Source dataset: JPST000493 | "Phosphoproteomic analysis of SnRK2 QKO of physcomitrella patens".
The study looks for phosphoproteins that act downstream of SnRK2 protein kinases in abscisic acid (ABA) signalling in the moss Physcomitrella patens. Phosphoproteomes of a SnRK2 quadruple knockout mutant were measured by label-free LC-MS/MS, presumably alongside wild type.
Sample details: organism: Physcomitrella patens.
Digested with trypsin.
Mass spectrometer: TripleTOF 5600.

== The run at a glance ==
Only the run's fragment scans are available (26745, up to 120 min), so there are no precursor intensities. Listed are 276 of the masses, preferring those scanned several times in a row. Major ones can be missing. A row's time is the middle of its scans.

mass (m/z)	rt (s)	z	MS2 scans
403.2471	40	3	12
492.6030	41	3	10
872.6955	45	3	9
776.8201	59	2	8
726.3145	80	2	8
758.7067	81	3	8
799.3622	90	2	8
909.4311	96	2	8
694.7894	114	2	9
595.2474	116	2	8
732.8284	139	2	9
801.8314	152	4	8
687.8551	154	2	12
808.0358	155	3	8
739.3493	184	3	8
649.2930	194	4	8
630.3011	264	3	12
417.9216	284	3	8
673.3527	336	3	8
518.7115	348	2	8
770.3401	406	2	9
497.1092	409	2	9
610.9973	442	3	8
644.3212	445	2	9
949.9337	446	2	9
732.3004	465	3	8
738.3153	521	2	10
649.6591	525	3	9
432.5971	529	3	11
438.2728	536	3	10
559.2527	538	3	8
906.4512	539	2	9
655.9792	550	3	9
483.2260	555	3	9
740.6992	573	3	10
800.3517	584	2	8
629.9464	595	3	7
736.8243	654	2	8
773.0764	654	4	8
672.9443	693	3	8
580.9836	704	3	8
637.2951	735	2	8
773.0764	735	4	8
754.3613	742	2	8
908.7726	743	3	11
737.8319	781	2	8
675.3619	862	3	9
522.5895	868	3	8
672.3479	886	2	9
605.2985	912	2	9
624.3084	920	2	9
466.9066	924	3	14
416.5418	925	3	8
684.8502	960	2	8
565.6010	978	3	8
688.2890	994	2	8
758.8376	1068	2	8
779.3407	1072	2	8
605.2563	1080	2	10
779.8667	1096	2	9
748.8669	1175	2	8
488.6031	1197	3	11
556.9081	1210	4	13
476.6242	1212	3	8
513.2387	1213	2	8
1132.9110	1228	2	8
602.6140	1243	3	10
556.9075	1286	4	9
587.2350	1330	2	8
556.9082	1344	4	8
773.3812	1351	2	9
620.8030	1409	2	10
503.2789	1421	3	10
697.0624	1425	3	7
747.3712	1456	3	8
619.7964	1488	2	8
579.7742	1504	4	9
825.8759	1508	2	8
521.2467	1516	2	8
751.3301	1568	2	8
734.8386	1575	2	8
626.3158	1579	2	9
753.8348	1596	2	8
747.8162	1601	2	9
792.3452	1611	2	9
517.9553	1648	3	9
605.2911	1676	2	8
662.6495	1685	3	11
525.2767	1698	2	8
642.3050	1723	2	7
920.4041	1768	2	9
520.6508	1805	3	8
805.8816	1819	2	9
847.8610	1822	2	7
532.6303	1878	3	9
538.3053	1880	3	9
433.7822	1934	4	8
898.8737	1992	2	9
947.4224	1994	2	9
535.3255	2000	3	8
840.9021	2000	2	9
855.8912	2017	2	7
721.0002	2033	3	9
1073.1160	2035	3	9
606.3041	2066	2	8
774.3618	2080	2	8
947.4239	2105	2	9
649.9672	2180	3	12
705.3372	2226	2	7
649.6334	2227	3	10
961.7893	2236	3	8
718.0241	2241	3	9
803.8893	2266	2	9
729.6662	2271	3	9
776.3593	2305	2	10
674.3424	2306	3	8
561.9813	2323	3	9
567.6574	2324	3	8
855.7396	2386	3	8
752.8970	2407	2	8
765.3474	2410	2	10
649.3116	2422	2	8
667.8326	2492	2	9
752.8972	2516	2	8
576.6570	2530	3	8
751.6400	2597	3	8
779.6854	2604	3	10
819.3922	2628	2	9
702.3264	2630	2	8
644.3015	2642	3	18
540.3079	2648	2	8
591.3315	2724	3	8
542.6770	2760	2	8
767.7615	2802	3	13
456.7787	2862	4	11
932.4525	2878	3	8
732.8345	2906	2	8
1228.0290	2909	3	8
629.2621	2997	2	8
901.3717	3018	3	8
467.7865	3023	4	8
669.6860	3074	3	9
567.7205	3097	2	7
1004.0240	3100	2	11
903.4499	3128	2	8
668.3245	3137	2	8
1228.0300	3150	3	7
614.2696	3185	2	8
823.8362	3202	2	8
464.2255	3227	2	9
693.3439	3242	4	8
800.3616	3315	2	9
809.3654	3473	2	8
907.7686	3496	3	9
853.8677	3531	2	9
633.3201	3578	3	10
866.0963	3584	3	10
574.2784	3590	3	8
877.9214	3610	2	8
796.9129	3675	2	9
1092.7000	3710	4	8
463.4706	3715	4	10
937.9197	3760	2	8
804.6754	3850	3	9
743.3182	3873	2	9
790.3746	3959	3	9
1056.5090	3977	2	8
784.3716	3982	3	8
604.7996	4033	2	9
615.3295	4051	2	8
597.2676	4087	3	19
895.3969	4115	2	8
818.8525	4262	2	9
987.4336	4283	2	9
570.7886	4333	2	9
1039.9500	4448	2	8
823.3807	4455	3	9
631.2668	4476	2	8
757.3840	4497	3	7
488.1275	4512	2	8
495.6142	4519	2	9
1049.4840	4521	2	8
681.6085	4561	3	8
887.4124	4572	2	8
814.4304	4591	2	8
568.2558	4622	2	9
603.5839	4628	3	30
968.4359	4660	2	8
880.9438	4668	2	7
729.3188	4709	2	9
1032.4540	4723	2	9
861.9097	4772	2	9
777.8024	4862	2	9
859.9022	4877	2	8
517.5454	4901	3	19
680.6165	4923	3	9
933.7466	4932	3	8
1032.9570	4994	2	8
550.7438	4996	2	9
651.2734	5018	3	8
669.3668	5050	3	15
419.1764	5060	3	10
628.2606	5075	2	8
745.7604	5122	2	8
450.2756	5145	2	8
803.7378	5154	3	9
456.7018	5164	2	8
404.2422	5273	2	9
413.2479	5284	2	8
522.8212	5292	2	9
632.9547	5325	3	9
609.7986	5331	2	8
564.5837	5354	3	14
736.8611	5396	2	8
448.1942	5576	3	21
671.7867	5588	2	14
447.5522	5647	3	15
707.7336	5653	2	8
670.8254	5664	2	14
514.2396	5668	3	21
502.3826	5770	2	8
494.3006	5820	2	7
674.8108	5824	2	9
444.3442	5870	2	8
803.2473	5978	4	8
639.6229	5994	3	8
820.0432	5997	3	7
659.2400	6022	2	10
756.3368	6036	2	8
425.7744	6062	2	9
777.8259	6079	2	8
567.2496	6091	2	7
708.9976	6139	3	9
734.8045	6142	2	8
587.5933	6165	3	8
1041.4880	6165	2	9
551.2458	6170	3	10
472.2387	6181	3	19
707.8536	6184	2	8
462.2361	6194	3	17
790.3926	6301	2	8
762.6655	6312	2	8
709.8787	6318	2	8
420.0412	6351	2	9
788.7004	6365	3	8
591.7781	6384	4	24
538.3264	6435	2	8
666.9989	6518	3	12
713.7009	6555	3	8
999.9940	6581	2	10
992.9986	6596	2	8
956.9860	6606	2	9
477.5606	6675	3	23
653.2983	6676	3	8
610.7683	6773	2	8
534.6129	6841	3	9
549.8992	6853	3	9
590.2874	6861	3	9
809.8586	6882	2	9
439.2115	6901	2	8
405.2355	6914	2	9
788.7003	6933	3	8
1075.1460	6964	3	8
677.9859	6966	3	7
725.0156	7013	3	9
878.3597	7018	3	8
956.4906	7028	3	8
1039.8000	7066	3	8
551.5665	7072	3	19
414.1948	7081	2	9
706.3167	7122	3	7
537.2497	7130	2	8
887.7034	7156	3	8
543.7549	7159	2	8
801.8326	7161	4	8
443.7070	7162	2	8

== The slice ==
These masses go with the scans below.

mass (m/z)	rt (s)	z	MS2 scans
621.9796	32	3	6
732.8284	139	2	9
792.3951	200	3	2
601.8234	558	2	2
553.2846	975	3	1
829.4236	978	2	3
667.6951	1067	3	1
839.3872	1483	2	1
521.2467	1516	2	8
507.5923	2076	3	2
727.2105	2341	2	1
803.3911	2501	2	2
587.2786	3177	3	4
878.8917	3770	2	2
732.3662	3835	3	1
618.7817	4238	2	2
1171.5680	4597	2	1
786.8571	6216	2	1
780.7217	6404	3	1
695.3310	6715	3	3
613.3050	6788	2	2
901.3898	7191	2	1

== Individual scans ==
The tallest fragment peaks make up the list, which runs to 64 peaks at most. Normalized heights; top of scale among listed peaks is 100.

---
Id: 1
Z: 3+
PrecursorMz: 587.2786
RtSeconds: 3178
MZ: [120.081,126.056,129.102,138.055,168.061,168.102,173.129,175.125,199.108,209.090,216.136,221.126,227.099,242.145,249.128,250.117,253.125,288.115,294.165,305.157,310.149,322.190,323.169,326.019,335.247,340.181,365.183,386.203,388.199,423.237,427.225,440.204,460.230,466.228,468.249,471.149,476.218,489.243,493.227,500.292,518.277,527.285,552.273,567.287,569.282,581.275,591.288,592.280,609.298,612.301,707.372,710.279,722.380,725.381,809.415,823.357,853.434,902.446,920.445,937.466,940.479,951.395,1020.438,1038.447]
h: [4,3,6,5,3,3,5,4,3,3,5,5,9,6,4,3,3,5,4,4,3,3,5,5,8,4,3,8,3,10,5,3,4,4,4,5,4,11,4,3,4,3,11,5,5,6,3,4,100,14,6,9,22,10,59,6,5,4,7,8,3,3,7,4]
Interpreted peaks: 322.190 is y2+, 423.237 is y3+, 552.273 is y4+, 609.298 is y5+, 305.157 is y5++, 722.380 is y6+, 809.415 is y7+, 937.466 is y8+, 216.136 is b2+, 710.279 is b6+, 823.357 is b7+, 476.218 is b8++, 1038.447 is b9+, 591.288 is y5-H2O+, 592.280 is y5-NH3+, 920.445 is y8-NH3+, 460.230 is y8-H2O++, 199.108 is b2-NH3+, 386.203 is b4-H3PO4+, 612.301 is b6-H3PO4+, 725.381 is b7-H3PO4+, 853.434 is b8-H3PO4+, 427.225 is b8-H3PO4++, 940.479 is b9-H3PO4+, 1020.438 is b9-H2O+, 527.285 is b10-H3PO4++, 581.275 is p-H2O+++, 468.249 is int. PELQ, 120.081 is imm. F
Peptide call: SKST(ph)PELQSLGETFR, probability 60% / SKS(ph)TPELQSLGETFR, probability 35%
These differ only in where the modification sits.

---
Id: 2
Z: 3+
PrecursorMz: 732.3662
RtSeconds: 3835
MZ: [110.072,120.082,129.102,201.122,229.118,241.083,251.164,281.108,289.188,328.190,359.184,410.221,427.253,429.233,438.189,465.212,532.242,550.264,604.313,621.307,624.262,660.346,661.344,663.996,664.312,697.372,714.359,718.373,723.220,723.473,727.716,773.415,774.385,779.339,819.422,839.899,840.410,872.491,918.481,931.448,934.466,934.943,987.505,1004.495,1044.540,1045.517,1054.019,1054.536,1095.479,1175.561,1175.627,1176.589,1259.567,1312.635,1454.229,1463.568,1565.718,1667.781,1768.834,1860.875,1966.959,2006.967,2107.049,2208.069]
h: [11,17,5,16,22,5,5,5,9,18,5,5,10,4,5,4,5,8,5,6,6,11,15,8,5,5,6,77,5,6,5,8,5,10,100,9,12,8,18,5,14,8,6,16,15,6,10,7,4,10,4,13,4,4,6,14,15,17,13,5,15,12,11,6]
Interpreted peaks: 660.346 is y6+, 773.415 is y7+, 872.491 is y8+, 987.505 is y9+, 1044.540 is y10+, 1175.561 is y11+, 1312.635 is y12+, 1667.781 is y15+, 1768.834 is y16+, 934.466 is y17++, 1966.959 is y18+, 229.118 is b2+, 328.190 is b3+, 427.253 is b4+, 201.122 is a2+, 429.233 is int. EVVT, 110.072 is imm. H
Peptide call: VEVVTPEEHMGDVIGNLNSR, probability 99%
Probably mixed in: SPDHLNDVENHHLGILSQVTGGSLDAAK (4+, m/z 731.87): 289.188 is y3+, 550.264 is b5+, 718.373 is y8+, 819.422 is y9+, 918.481 is y10+, 2006.967 is b18+

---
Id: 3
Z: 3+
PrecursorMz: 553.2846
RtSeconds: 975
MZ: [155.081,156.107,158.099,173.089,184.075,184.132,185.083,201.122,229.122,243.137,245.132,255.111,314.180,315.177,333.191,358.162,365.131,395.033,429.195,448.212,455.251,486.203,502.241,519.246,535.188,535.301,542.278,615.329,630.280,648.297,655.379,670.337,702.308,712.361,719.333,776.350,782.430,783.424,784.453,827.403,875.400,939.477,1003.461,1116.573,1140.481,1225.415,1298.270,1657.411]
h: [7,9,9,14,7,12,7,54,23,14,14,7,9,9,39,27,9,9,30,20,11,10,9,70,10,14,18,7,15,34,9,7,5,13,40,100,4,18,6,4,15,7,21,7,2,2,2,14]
Interpreted peaks: 333.191 is y3+, 448.212 is y4+, 519.246 is y5+, 648.297 is y6+, 719.333 is y7+, 776.350 is y8+, 1003.461 is y11+, 502.241 is y11++, 1116.573 is y12+, 615.329 is y13++, 229.122 is b2+, 358.162 is b3+, 429.195 is b4+, 542.278 is b5+, 655.379 is b6+, 783.424 is b8+, 315.177 is y3-H2O+, 630.280 is y6-H2O+, 702.308 is y7-NH3+, 201.122 is a2+
Peptide call: DIEAILGAVGAEADASR, probability 99%

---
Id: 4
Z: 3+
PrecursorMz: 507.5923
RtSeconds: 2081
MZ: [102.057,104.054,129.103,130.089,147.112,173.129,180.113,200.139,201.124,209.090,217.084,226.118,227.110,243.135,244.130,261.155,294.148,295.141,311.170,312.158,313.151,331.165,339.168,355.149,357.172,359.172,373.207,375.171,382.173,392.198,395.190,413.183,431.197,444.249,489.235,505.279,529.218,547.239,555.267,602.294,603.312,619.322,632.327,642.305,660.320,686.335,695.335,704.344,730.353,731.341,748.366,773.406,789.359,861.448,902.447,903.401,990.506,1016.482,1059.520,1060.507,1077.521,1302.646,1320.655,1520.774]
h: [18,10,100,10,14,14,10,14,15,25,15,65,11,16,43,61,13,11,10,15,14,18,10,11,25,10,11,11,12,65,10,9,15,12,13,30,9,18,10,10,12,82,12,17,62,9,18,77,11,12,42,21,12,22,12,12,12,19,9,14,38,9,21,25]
Interpreted peaks: 147.112 is y1+, 261.155 is y2+, 392.198 is y3+, 505.279 is y4+, 619.322 is y5+, 748.366 is y6+, 861.448 is y7+, 990.506 is y8+, 1077.521 is y9+, 603.312 is y10++, 1320.655 is y11+, 704.344 is y12++, 201.124 is b2+, 444.249 is b4+, 660.320 is b6+, 773.406 is b7+, 902.447 is b8+, 1016.482 is b9+, 129.103 is y1-H2O+, 130.089 is y1-NH3+, 244.130 is y2-NH3+, 375.171 is y3-NH3+, 602.294 is y5-NH3+, 730.353 is y6-H2O+, 731.341 is y6-NH3+, 1059.520 is y9-H2O+, 1060.507 is y9-NH3+, 1302.646 is y11-H2O+, 695.335 is y12-H2O++, 642.305 is b6-H2O+, 173.129 is a2+, 632.327 is a6+, 217.084 is int. SE, 243.135 is int. EL, 359.172 is int. NLM, 104.054 is imm. M
Peptide call: LSDKSELENLMNK, probability 99%

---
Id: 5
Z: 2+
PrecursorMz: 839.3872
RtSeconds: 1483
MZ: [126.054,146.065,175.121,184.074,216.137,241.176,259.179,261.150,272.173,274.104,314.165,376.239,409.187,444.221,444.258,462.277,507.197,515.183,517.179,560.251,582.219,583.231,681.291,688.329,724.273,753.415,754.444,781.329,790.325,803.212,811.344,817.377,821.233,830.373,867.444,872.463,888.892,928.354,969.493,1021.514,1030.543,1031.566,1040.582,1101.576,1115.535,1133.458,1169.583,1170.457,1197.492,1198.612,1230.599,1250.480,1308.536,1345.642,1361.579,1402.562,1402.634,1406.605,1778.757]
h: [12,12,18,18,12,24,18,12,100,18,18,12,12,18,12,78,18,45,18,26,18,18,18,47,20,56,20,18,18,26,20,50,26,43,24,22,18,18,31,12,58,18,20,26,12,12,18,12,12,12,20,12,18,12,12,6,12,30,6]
Interpreted peaks: 175.121 is y1+, 272.173 is y2+, 753.415 is y7+, 1030.543 is y9+, 1101.576 is y10+, 1230.599 is y11+, 1345.642 is y12+, 1402.634 is y13+, 1406.605 is b14+, 830.373 is p-H2O++, 274.104 is int. TGD
Peptide call: SSTGDEAYNPDGLVPR, probability 99%

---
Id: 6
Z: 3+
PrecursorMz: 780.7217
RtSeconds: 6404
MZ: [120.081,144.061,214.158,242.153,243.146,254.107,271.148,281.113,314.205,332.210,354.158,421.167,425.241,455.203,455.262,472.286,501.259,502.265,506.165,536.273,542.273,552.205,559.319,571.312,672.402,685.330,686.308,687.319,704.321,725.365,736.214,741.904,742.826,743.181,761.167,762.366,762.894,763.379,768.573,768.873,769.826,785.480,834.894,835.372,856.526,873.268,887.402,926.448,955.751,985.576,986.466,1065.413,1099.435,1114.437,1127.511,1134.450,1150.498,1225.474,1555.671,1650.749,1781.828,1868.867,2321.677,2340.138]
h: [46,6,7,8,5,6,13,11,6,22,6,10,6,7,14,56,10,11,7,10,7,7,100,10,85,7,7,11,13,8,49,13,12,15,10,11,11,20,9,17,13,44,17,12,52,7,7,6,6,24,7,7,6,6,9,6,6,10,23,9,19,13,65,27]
Interpreted peaks: 472.286 is y4+, 559.319 is y5+, 672.402 is y6+, 785.480 is y7+, 856.526 is y8+, 985.576 is y9+, 242.153 is b2+, 552.205 is b4+, 742.826 is b12++, 1555.671 is b13+, 834.894 is b14++, 1781.828 is b15+, 1868.867 is b16+, 455.262 is y4-NH3+, 1225.474 is b10-NH3+, 769.826 is b13-NH3++, 1650.749 is b14-H2O+, 214.158 is a2+, 2340.138 is p+, 314.205 is int. LLS
Peptide call: QLET(ph)VKSSEC(cam)LEALLSPSIR, probability 50% / QLETVKS(ph)SEC(cam)LEALLSPSIR, probability 20% / QLETVKSS(ph)EC(cam)LEALLSPSIR, probability 20%
These differ only in where the modification sits.

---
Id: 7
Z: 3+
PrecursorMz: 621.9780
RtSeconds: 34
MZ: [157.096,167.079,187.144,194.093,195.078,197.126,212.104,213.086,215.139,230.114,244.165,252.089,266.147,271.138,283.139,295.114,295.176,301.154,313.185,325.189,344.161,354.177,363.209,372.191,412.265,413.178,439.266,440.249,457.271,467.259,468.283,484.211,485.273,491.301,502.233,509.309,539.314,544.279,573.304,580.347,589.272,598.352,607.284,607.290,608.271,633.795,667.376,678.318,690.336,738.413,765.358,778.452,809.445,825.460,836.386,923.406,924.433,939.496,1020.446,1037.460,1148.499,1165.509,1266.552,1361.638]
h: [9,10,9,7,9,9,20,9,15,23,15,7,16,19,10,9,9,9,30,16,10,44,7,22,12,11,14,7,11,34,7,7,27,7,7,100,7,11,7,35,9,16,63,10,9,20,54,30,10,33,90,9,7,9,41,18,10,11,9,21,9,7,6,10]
Interpreted peaks: 244.165 is y2+, 607.284 is y5+, 678.318 is y6+, 765.358 is y7+, 836.386 is y8+, 923.406 is y9+, 1037.460 is y10+, 1165.509 is y11+, 1266.552 is y12+, 633.795 is y12++, 690.336 is y13++, 271.138 is b3+, 372.191 is b4+, 485.273 is b5+, 598.352 is b6+, 313.185 is y3-H3PO4+, 157.096 is y3-H3PO4++, 509.309 is y5-H3PO4+, 589.272 is y5-H2O+, 667.376 is y7-H3PO4+, 738.413 is y8-H3PO4+, 825.460 is y9-H3PO4+, 939.496 is y10-H3PO4+, 1020.446 is y10-NH3+, 1148.499 is y11-NH3+, 1361.638 is y13-H2O+, 354.177 is b4-H2O+, 467.259 is b5-H2O+, 580.347 is b6-H2O+, 809.445 is b8-H2O+, 457.271 is a5+, 187.144 is int. TI-CO, 197.126 is int. PV, 215.139 is int. TI, 230.114 is int. QT
Peptide call: AAQTIITQNSASAPVS(ph)PK, probability 99%

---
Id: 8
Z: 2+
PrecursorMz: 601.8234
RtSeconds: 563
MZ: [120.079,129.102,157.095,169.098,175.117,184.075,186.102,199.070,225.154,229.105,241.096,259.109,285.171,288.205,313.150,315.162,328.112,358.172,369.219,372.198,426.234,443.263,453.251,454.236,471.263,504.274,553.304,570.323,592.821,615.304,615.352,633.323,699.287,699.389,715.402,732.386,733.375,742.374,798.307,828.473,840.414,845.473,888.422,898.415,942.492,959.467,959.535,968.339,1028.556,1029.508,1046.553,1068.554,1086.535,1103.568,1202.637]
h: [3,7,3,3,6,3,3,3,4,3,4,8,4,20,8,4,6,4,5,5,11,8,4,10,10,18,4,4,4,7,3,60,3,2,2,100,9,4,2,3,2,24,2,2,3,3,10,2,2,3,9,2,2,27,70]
Interpreted peaks: 175.117 is y1+, 288.205 is y2+, 504.274 is y4+, 633.323 is y5+, 732.386 is y6+, 845.473 is y7+, 1046.553 is y9+, 1103.568 is y10+, 157.095 is b2+, 358.172 is b4+, 471.263 is b5+, 570.323 is b6+, 615.304 is y5-H2O+, 942.492 is y8-NH3+, 1028.556 is y9-H2O+, 1029.508 is y9-NH3+, 1086.535 is y10-NH3+, 453.251 is b5-H2O+, 454.236 is b5-NH3+, 553.304 is b6-NH3+, 898.415 is b9-NH3+, 129.102 is a2+, 443.263 is a5+, 592.821 is p-H2O++, 1202.637 is p+
Peptide call: VGSNLVESEIR, probability 99%

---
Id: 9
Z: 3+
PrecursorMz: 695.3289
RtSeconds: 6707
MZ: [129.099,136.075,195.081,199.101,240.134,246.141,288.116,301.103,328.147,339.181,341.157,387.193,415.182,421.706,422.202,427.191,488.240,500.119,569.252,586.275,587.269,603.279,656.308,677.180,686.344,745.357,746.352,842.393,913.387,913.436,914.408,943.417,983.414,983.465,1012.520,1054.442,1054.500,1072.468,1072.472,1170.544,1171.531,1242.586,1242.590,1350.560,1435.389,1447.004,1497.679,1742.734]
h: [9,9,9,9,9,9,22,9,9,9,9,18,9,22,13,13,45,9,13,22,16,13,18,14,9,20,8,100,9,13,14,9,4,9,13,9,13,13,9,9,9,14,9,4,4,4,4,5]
Interpreted peaks: 387.193 is y3+, 488.240 is y4+, 603.279 is y5+, 745.357 is y7+, 842.393 is y8+, 421.706 is y8++, 913.436 is y9+, 1012.520 is y10+, 587.269 is b6+, 914.408 is b9+, 1072.472 is b11+, 1171.531 is b12+, 1242.586 is b13+, 656.308 is y6-H2O+, 569.252 is b6-H2O+, 983.414 is b10-H2O+, 240.134 is int. AAP, 288.116 is int. SEA, 328.147 is int. PTE, 415.182 is int. PTES
Peptide call: EVSEAAPTESAVAPAADTPDR, probability 90%

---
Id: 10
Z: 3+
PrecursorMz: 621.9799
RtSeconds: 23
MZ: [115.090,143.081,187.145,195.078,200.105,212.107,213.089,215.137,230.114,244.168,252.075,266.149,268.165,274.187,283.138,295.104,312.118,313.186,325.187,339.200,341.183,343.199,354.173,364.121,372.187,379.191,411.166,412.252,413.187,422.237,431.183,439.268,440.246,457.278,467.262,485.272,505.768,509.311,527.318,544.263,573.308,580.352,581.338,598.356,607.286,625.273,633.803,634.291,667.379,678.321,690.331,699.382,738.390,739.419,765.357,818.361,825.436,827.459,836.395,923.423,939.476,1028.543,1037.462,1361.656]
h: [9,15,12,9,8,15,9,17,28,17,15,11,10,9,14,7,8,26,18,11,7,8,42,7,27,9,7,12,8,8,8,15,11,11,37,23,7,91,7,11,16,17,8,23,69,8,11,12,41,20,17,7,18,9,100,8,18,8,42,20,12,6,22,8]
The same precursor as scan 7 and at about the same time. Recurring here: scan 7's y2+, y5+, y6+, y7+, y8+, y9+, y10+ and y13++.
Interpreted peaks: 244.168 is y2+, 411.166 is y3+, 607.286 is y5+, 678.321 is y6+, 765.357 is y7+, 836.395 is y8+, 923.423 is y9+, 1037.462 is y10+, 690.331 is y13++, 143.081 is b2+, 372.187 is b4+, 485.272 is b5+, 598.356 is b6+, 827.459 is b8+, 1028.543 is b10+, 313.186 is y3-H3PO4+, 412.252 is y4-H3PO4+, 509.311 is y5-H3PO4+, 667.379 is y7-H3PO4+, 825.436 is y9-H3PO4+, 625.273 is y12-NH3++, 1361.656 is y13-H2O+, 354.173 is b4-H2O+, 467.262 is b5-H2O+, 580.352 is b6-H2O+, 457.278 is a5+, 187.145 is int. TI-CO, 200.105 is int. AQ, 215.137 is int. TI, 230.114 is int. QT, 268.165 is int. APV, 325.187 is int. QTI-H2O, 343.199 is int. QTI
Peptide call: AAQTIITQNSASAPVS(ph)PK, probability 99%

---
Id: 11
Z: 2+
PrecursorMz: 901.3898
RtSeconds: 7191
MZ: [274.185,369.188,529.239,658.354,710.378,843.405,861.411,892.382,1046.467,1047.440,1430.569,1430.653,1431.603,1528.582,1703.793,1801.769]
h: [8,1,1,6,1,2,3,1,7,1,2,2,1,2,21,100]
Interpreted peaks: 274.185 is y2+, 658.354 is y6+, 529.239 is b5+, 1528.582 is b14+, 1046.467 is b10-H3PO4+, 892.382 is p-H2O++, 1801.769 is p+
Peptide call: DAARDEFTAS(ph)PTADVR, probability 55% / DAARDEFT(ph)ASPTADVR, probability 5%
These differ only in where the modification sits.

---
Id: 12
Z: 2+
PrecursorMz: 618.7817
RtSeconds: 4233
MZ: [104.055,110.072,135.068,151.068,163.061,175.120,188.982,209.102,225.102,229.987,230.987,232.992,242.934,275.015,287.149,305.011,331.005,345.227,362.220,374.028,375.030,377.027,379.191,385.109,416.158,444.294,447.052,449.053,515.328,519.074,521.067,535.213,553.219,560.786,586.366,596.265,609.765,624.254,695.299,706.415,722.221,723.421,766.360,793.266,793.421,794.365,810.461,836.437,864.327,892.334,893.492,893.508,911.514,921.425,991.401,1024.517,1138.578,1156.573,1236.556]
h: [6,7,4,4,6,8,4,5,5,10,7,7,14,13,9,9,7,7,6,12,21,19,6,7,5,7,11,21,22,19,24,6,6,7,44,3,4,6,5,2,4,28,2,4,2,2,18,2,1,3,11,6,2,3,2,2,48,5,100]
Interpreted peaks: 175.120 is y1+, 345.227 is y3+, 444.294 is y4+, 515.328 is y5+, 586.366 is y6+, 723.421 is y7+, 362.220 is y7++, 810.461 is y8+, 722.221 is b7+, 793.266 is b8+, 892.334 is b9+, 991.401 is b10+, 793.421 is y8-NH3+, 893.492 is y9-H3PO4+, 1024.517 is y10-H3PO4+, 416.158 is b5-H3PO4+, 553.219 is b6-H3PO4+, 624.254 is b7-H3PO4+, 695.299 is b8-H3PO4+, 794.365 is b9-H3PO4+, 609.765 is p-H2O++, 1236.556 is p+, 104.055 is imm. M, 110.072 is imm. H
Peptide call: GGMT(ph)SHAAVVAR, probability 95%

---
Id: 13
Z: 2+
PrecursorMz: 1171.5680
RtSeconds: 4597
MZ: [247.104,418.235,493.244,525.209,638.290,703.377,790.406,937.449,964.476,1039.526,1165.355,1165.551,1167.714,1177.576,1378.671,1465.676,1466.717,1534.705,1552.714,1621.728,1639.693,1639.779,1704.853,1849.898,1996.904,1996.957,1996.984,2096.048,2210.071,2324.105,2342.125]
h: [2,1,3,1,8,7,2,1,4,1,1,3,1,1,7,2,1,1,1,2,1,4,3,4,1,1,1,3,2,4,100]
Interpreted peaks: 247.104 is y2+, 493.244 is y4+, 703.377 is y6+, 790.406 is y7+, 964.476 is y9+, 1177.576 is y11+, 1704.853 is y16+, 525.209 is b5+, 638.290 is b6+, 937.449 is b9+, 1165.551 is b11+, 1378.671 is b13+, 1465.676 is b14+, 1552.714 is b15+, 1639.779 is b16+, 1849.898 is b18+, 1996.957 is b19+, 2096.048 is b20+, 2210.071 is b21+, 1534.705 is b15-H2O+, 1621.728 is b16-H2O+, 1039.526 is b20-H2O++, 2342.125 is p+
Peptide call: NSDHALPTTDINVSSSPIFVNN, probability 99%

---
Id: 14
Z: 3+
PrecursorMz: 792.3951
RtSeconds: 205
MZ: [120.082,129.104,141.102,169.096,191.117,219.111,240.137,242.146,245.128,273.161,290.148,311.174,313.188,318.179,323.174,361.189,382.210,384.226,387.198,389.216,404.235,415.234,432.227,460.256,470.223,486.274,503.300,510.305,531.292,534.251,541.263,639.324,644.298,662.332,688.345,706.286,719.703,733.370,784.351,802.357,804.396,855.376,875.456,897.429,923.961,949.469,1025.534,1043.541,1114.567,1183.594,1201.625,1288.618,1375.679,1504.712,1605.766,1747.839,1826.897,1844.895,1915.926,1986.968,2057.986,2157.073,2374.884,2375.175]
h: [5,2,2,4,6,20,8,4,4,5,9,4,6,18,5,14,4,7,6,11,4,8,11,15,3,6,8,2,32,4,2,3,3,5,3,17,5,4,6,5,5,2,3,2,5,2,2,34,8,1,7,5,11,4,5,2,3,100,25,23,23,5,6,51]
Interpreted peaks: 534.251 is y4+, 662.332 is y5+, 733.370 is y6+, 804.396 is y7+, 875.456 is y8+, 1043.541 is y10+, 1114.567 is y11+, 1201.625 is y12+, 1288.618 is y13+, 1375.679 is y14+, 688.345 is y14++, 1504.712 is y15+, 1605.766 is y16+, 1747.839 is y18+, 1844.895 is y19+, 1915.926 is y20+, 1986.968 is y21+, 2057.986 is y22+, 2157.073 is y23+, 219.111 is b2+, 318.179 is b3+, 389.216 is b4+, 460.256 is b5+, 531.292 is b6+, 1025.534 is y10-H2O+, 1183.594 is y12-H2O+, 1826.897 is y19-H2O+, 949.469 is y20-H2O++, 191.117 is a2+, 503.300 is a6+, 2375.175 is p+, 141.102 is int. AP-CO, 169.096 is int. AP, 311.174 is int. AAAP, 313.188 is int. AVAA, 382.210 is int. PAAAA, 470.223 is int. PAATE, 510.305 is int. PAAAAK, 120.082 is imm. F
Peptide call: FAVAAAPAATESSSAPAAAAKEEEK, probability 99%

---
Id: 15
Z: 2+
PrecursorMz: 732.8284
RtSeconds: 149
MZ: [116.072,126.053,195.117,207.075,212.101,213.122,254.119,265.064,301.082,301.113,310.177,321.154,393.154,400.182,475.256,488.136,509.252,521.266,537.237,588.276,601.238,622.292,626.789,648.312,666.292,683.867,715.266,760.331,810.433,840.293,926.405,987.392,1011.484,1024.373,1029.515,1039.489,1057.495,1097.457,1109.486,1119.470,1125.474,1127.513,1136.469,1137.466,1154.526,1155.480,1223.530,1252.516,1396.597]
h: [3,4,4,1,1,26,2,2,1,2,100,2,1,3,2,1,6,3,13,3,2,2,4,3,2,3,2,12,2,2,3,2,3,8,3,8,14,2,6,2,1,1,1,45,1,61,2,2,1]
Interpreted peaks: -
Peptide call: unidentified

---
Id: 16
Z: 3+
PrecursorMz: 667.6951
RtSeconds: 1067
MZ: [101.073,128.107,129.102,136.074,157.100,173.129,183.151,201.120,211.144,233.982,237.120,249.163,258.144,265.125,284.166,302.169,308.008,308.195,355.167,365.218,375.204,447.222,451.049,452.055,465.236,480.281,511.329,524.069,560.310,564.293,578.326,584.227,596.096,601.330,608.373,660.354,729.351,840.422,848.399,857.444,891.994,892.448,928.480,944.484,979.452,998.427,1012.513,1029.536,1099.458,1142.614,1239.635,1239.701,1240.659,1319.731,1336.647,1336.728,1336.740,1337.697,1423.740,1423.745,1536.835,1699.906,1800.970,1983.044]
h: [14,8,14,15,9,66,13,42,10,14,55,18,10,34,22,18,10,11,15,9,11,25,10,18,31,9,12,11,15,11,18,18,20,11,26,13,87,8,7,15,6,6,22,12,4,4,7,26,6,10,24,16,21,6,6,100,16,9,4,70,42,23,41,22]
Interpreted peaks: 375.204 is y3+, 729.351 is y7+, 857.444 is y8+, 928.480 is y9+, 1029.536 is y10+, 1142.614 is y11+, 1336.728 is y13+, 1423.745 is y14+, 1536.835 is y15+, 1699.906 is y16+, 1800.970 is y17+, 201.120 is b2+, 302.169 is b3+, 465.236 is b4+, 578.326 is b5+, 129.102 is y1-H2O+, 840.422 is y8-NH3+, 1012.513 is y10-NH3+, 660.354 is y13-NH3++, 892.448 is y17-NH3++, 284.166 is b3-H2O+, 447.222 is b4-H2O+, 560.310 is b5-H2O+, 173.129 is a2+, 183.151 is int. PL-CO, 211.144 is int. PL, 308.195 is int. PPL, 480.281 is int. PPLTA, 608.373 is int. PPLTAK, 136.074 is imm. Y
Peptide call: TVTYLSPPLTAKPGEANNK, probability 99%

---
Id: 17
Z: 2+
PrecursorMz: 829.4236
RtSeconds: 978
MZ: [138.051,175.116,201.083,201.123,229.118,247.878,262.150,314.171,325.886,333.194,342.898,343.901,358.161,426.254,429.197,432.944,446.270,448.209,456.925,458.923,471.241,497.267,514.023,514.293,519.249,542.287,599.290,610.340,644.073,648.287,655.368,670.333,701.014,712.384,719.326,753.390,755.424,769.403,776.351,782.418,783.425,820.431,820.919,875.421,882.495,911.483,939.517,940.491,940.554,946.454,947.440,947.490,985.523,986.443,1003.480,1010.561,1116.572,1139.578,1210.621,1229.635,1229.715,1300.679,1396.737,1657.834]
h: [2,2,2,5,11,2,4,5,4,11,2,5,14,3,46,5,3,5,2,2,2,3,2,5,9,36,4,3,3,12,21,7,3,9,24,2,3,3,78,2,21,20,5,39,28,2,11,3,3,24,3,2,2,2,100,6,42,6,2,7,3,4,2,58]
The same neutral mass as scan 3, in a different charge state and at about the same time. The peaks in common include that scan's y3+, y4+, y5+, y6+, y7+, y8+, y11+ and y12+.
Interpreted peaks: 175.116 is y1+, 262.150 is y2+, 333.194 is y3+, 448.209 is y4+, 519.249 is y5+, 648.287 is y6+, 719.326 is y7+, 776.351 is y8+, 875.421 is y9+, 946.454 is y10+, 1003.480 is y11+, 1116.572 is y12+, 1229.635 is y13+, 1300.679 is y14+, 229.118 is b2+, 358.161 is b3+, 429.197 is b4+, 542.287 is b5+, 655.368 is b6+, 712.384 is b7+, 783.425 is b8+, 882.495 is b9+, 939.517 is b10+, 1010.561 is b11+, 1139.578 is b12+, 1210.621 is b13+, 986.443 is y11-NH3+, 201.123 is a2+, 755.424 is a8+, 820.431 is p-H2O++, 820.919 is p-NH3++, 1657.834 is p+, 314.171 is int. IEA
Peptide call: DIEAILGAVGAEADASR, probability 99%

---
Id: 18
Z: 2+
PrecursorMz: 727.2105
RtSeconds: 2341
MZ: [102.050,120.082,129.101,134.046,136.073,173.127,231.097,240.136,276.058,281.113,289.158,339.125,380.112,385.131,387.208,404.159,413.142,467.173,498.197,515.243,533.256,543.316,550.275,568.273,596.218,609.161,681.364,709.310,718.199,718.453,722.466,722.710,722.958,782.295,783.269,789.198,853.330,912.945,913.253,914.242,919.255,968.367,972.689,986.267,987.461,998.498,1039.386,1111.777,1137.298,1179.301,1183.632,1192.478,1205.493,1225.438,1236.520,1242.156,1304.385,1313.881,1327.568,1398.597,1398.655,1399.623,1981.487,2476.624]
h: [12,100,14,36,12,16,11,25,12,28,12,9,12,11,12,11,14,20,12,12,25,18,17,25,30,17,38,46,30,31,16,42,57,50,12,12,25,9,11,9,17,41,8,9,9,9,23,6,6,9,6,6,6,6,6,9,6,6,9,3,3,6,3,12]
Interpreted peaks: -
Peptide call: unidentified

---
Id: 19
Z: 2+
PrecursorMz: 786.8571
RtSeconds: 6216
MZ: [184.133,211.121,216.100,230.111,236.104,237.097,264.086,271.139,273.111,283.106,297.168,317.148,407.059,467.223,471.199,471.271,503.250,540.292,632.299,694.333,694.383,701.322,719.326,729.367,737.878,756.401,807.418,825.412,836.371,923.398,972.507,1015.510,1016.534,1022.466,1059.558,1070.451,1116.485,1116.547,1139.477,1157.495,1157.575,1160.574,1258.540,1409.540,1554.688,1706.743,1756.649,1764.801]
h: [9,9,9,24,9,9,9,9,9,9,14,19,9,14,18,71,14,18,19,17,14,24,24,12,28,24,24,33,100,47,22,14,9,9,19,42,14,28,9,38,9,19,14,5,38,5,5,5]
Interpreted peaks: 471.271 is y4+, 836.371 is y7+, 923.398 is y8+, 1070.451 is y9+, 1157.495 is y10+, 1258.540 is y11+, 503.250 is b5+, 540.292 is y5-H3PO4+, 825.412 is y8-H3PO4+, 972.507 is y9-H3PO4+, 1139.477 is y10-H2O+, 1160.574 is y11-H3PO4+, 632.299 is b6-H2O+, 719.326 is b7-H2O+, 737.878 is p-H3PO4++
Peptide call: VSQTSFSPTS(ph)PQAR, probability 95%

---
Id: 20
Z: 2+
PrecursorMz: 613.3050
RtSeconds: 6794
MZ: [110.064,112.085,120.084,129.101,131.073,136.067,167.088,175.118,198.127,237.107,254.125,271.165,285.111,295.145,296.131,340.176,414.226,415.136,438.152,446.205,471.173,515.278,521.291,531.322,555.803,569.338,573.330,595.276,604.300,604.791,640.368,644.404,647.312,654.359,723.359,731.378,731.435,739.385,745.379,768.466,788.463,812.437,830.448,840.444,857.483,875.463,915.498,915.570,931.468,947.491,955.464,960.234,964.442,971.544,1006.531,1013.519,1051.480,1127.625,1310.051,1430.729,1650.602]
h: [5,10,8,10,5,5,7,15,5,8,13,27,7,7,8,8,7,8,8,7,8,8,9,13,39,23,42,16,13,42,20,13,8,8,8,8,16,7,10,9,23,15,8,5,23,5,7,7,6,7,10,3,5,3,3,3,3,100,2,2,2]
Interpreted peaks: 175.118 is y1+, 531.322 is y5+, 644.404 is y6+, 731.435 is y7+, 788.463 is y8+, 955.464 is y9+, 438.152 is b3+, 1051.480 is b10+, 857.483 is y9-H3PO4+, 254.125 is b2-NH3+, 340.176 is b3-H3PO4+, 840.444 is b9-H3PO4+, 604.300 is p-H2O++, 604.791 is p-NH3++, 112.085 is imm. R-NH3
Peptide call: NRS(ph)GSLGSVLR, probability 99%

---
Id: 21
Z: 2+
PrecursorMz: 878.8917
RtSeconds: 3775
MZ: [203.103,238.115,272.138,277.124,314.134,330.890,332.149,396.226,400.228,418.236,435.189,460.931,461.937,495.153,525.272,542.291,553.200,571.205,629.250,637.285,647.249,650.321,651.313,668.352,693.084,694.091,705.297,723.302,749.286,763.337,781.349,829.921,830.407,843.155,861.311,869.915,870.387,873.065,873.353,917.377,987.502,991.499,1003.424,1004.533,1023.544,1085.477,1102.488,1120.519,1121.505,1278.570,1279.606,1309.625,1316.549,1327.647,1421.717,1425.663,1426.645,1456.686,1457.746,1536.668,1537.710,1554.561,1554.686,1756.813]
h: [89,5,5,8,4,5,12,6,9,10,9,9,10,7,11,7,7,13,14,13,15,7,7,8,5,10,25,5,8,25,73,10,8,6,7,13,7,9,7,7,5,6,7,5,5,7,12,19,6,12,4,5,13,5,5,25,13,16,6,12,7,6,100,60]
Interpreted peaks: 203.103 is y2+, 332.149 is y3+, 637.285 is y6+, 1316.549 is y13+, 542.291 is b6+, 1120.519 is b12+, 1278.570 is b14+, 1425.663 is b15+, 1554.686 is b16+, 314.134 is y3-H2O+, 525.272 is b6-NH3+, 749.286 is b8-NH3+, 917.377 is b10-NH3+, 1003.424 is b11-H2O+, 1102.488 is b12-H2O+, 1327.647 is b15-H3PO4+, 1456.686 is b16-H3PO4+, 1536.668 is b16-H2O+, 870.387 is p-NH3++, 435.189 is int. SAFE
Peptide call: QAAGLTGS(ph)PASVSAFEPS, probability 70%

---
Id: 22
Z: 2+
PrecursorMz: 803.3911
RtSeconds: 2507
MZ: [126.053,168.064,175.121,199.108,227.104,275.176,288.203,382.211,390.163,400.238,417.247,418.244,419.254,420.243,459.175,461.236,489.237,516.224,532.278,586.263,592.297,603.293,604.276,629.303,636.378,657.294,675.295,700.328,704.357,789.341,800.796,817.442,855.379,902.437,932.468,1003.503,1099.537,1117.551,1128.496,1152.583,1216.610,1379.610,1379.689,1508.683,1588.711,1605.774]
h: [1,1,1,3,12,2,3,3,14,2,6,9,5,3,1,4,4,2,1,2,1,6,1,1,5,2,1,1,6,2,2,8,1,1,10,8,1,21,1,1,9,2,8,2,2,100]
Interpreted peaks: 175.121 is y1+, 288.203 is y2+, 417.247 is y3+, 704.357 is y6+, 817.442 is y7+, 789.341 is b7+, 586.263 is b11-H2O++, 1605.774 is p+
Peptide call: AHS(ph)LGSRLSEAELR, probability 55% / AHSLGS(ph)RLSEAELR, probability 35%
These differ only in where the modification sits.

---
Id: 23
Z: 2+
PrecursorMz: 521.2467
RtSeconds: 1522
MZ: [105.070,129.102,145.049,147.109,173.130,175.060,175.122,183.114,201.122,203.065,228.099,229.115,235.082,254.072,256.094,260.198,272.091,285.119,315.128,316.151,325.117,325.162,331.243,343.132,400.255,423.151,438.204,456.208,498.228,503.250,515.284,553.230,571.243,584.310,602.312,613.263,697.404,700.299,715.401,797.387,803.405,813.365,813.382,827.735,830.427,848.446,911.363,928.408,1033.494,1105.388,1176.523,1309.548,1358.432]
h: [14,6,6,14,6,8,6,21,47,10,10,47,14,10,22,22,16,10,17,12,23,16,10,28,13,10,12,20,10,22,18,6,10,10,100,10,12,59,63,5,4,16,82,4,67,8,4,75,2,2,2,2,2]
Interpreted peaks: 260.198 is y2+, 498.228 is y4+, 613.263 is y5+, 700.299 is y6+, 813.382 is y7+, 928.408 is y8+, 229.115 is b2+, 129.102 is y1-H2O+, 400.255 is y4-H3PO4+, 515.284 is y5-H3PO4+, 602.312 is y6-H3PO4+, 715.401 is y7-H3PO4+, 830.427 is y8-H3PO4+, 201.122 is a2+, 316.151 is int. DIS
Peptide call: IDISDS(ph)ALK, probability 50% / LDISDS(ph)ALK, probability 50%
Leucine and isoleucine cannot be told apart here.

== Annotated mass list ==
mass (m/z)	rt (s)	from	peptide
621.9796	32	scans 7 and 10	AAQTIITQNSASAPVS(ph)PK
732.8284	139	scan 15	unknown
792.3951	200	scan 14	FAVAAAPAATESSSAPAAAAKEEEK
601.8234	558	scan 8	VGSNLVESEIR
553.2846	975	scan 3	DIEAILGAVGAEADASR
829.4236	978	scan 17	DIEAILGAVGAEADASR
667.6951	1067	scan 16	TVTYLSPPLTAKPGEANNK
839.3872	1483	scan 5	SSTGDEAYNPDGLVPR
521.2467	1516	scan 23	IDISDS(ph)ALK (I or L uncertain)
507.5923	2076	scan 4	LSDKSELENLMNK
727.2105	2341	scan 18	unknown
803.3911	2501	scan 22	AHS(ph)LGSRLSEAELR (site uncertain)
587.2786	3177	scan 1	SKST(ph)PELQSLGETFR (site uncertain)
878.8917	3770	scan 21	QAAGLTGS(ph)PASVSAFEPS (uncertain)
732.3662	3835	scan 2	VEVVTPEEHMGDVIGNLNSR
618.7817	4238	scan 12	GGMT(ph)SHAAVVAR
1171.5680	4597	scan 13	NSDHALPTTDINVSSSPIFVNN
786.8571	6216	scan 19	VSQTSFSPTS(ph)PQAR
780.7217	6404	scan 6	QLET(ph)VKSSEC(cam)LEALLSPSIR (site uncertain)
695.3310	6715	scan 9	EVSEAAPTESAVAPAADTPDR
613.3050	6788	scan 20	NRS(ph)GSLGSVLR
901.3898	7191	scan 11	DAARDEFTAS(ph)PTADVR (uncertain)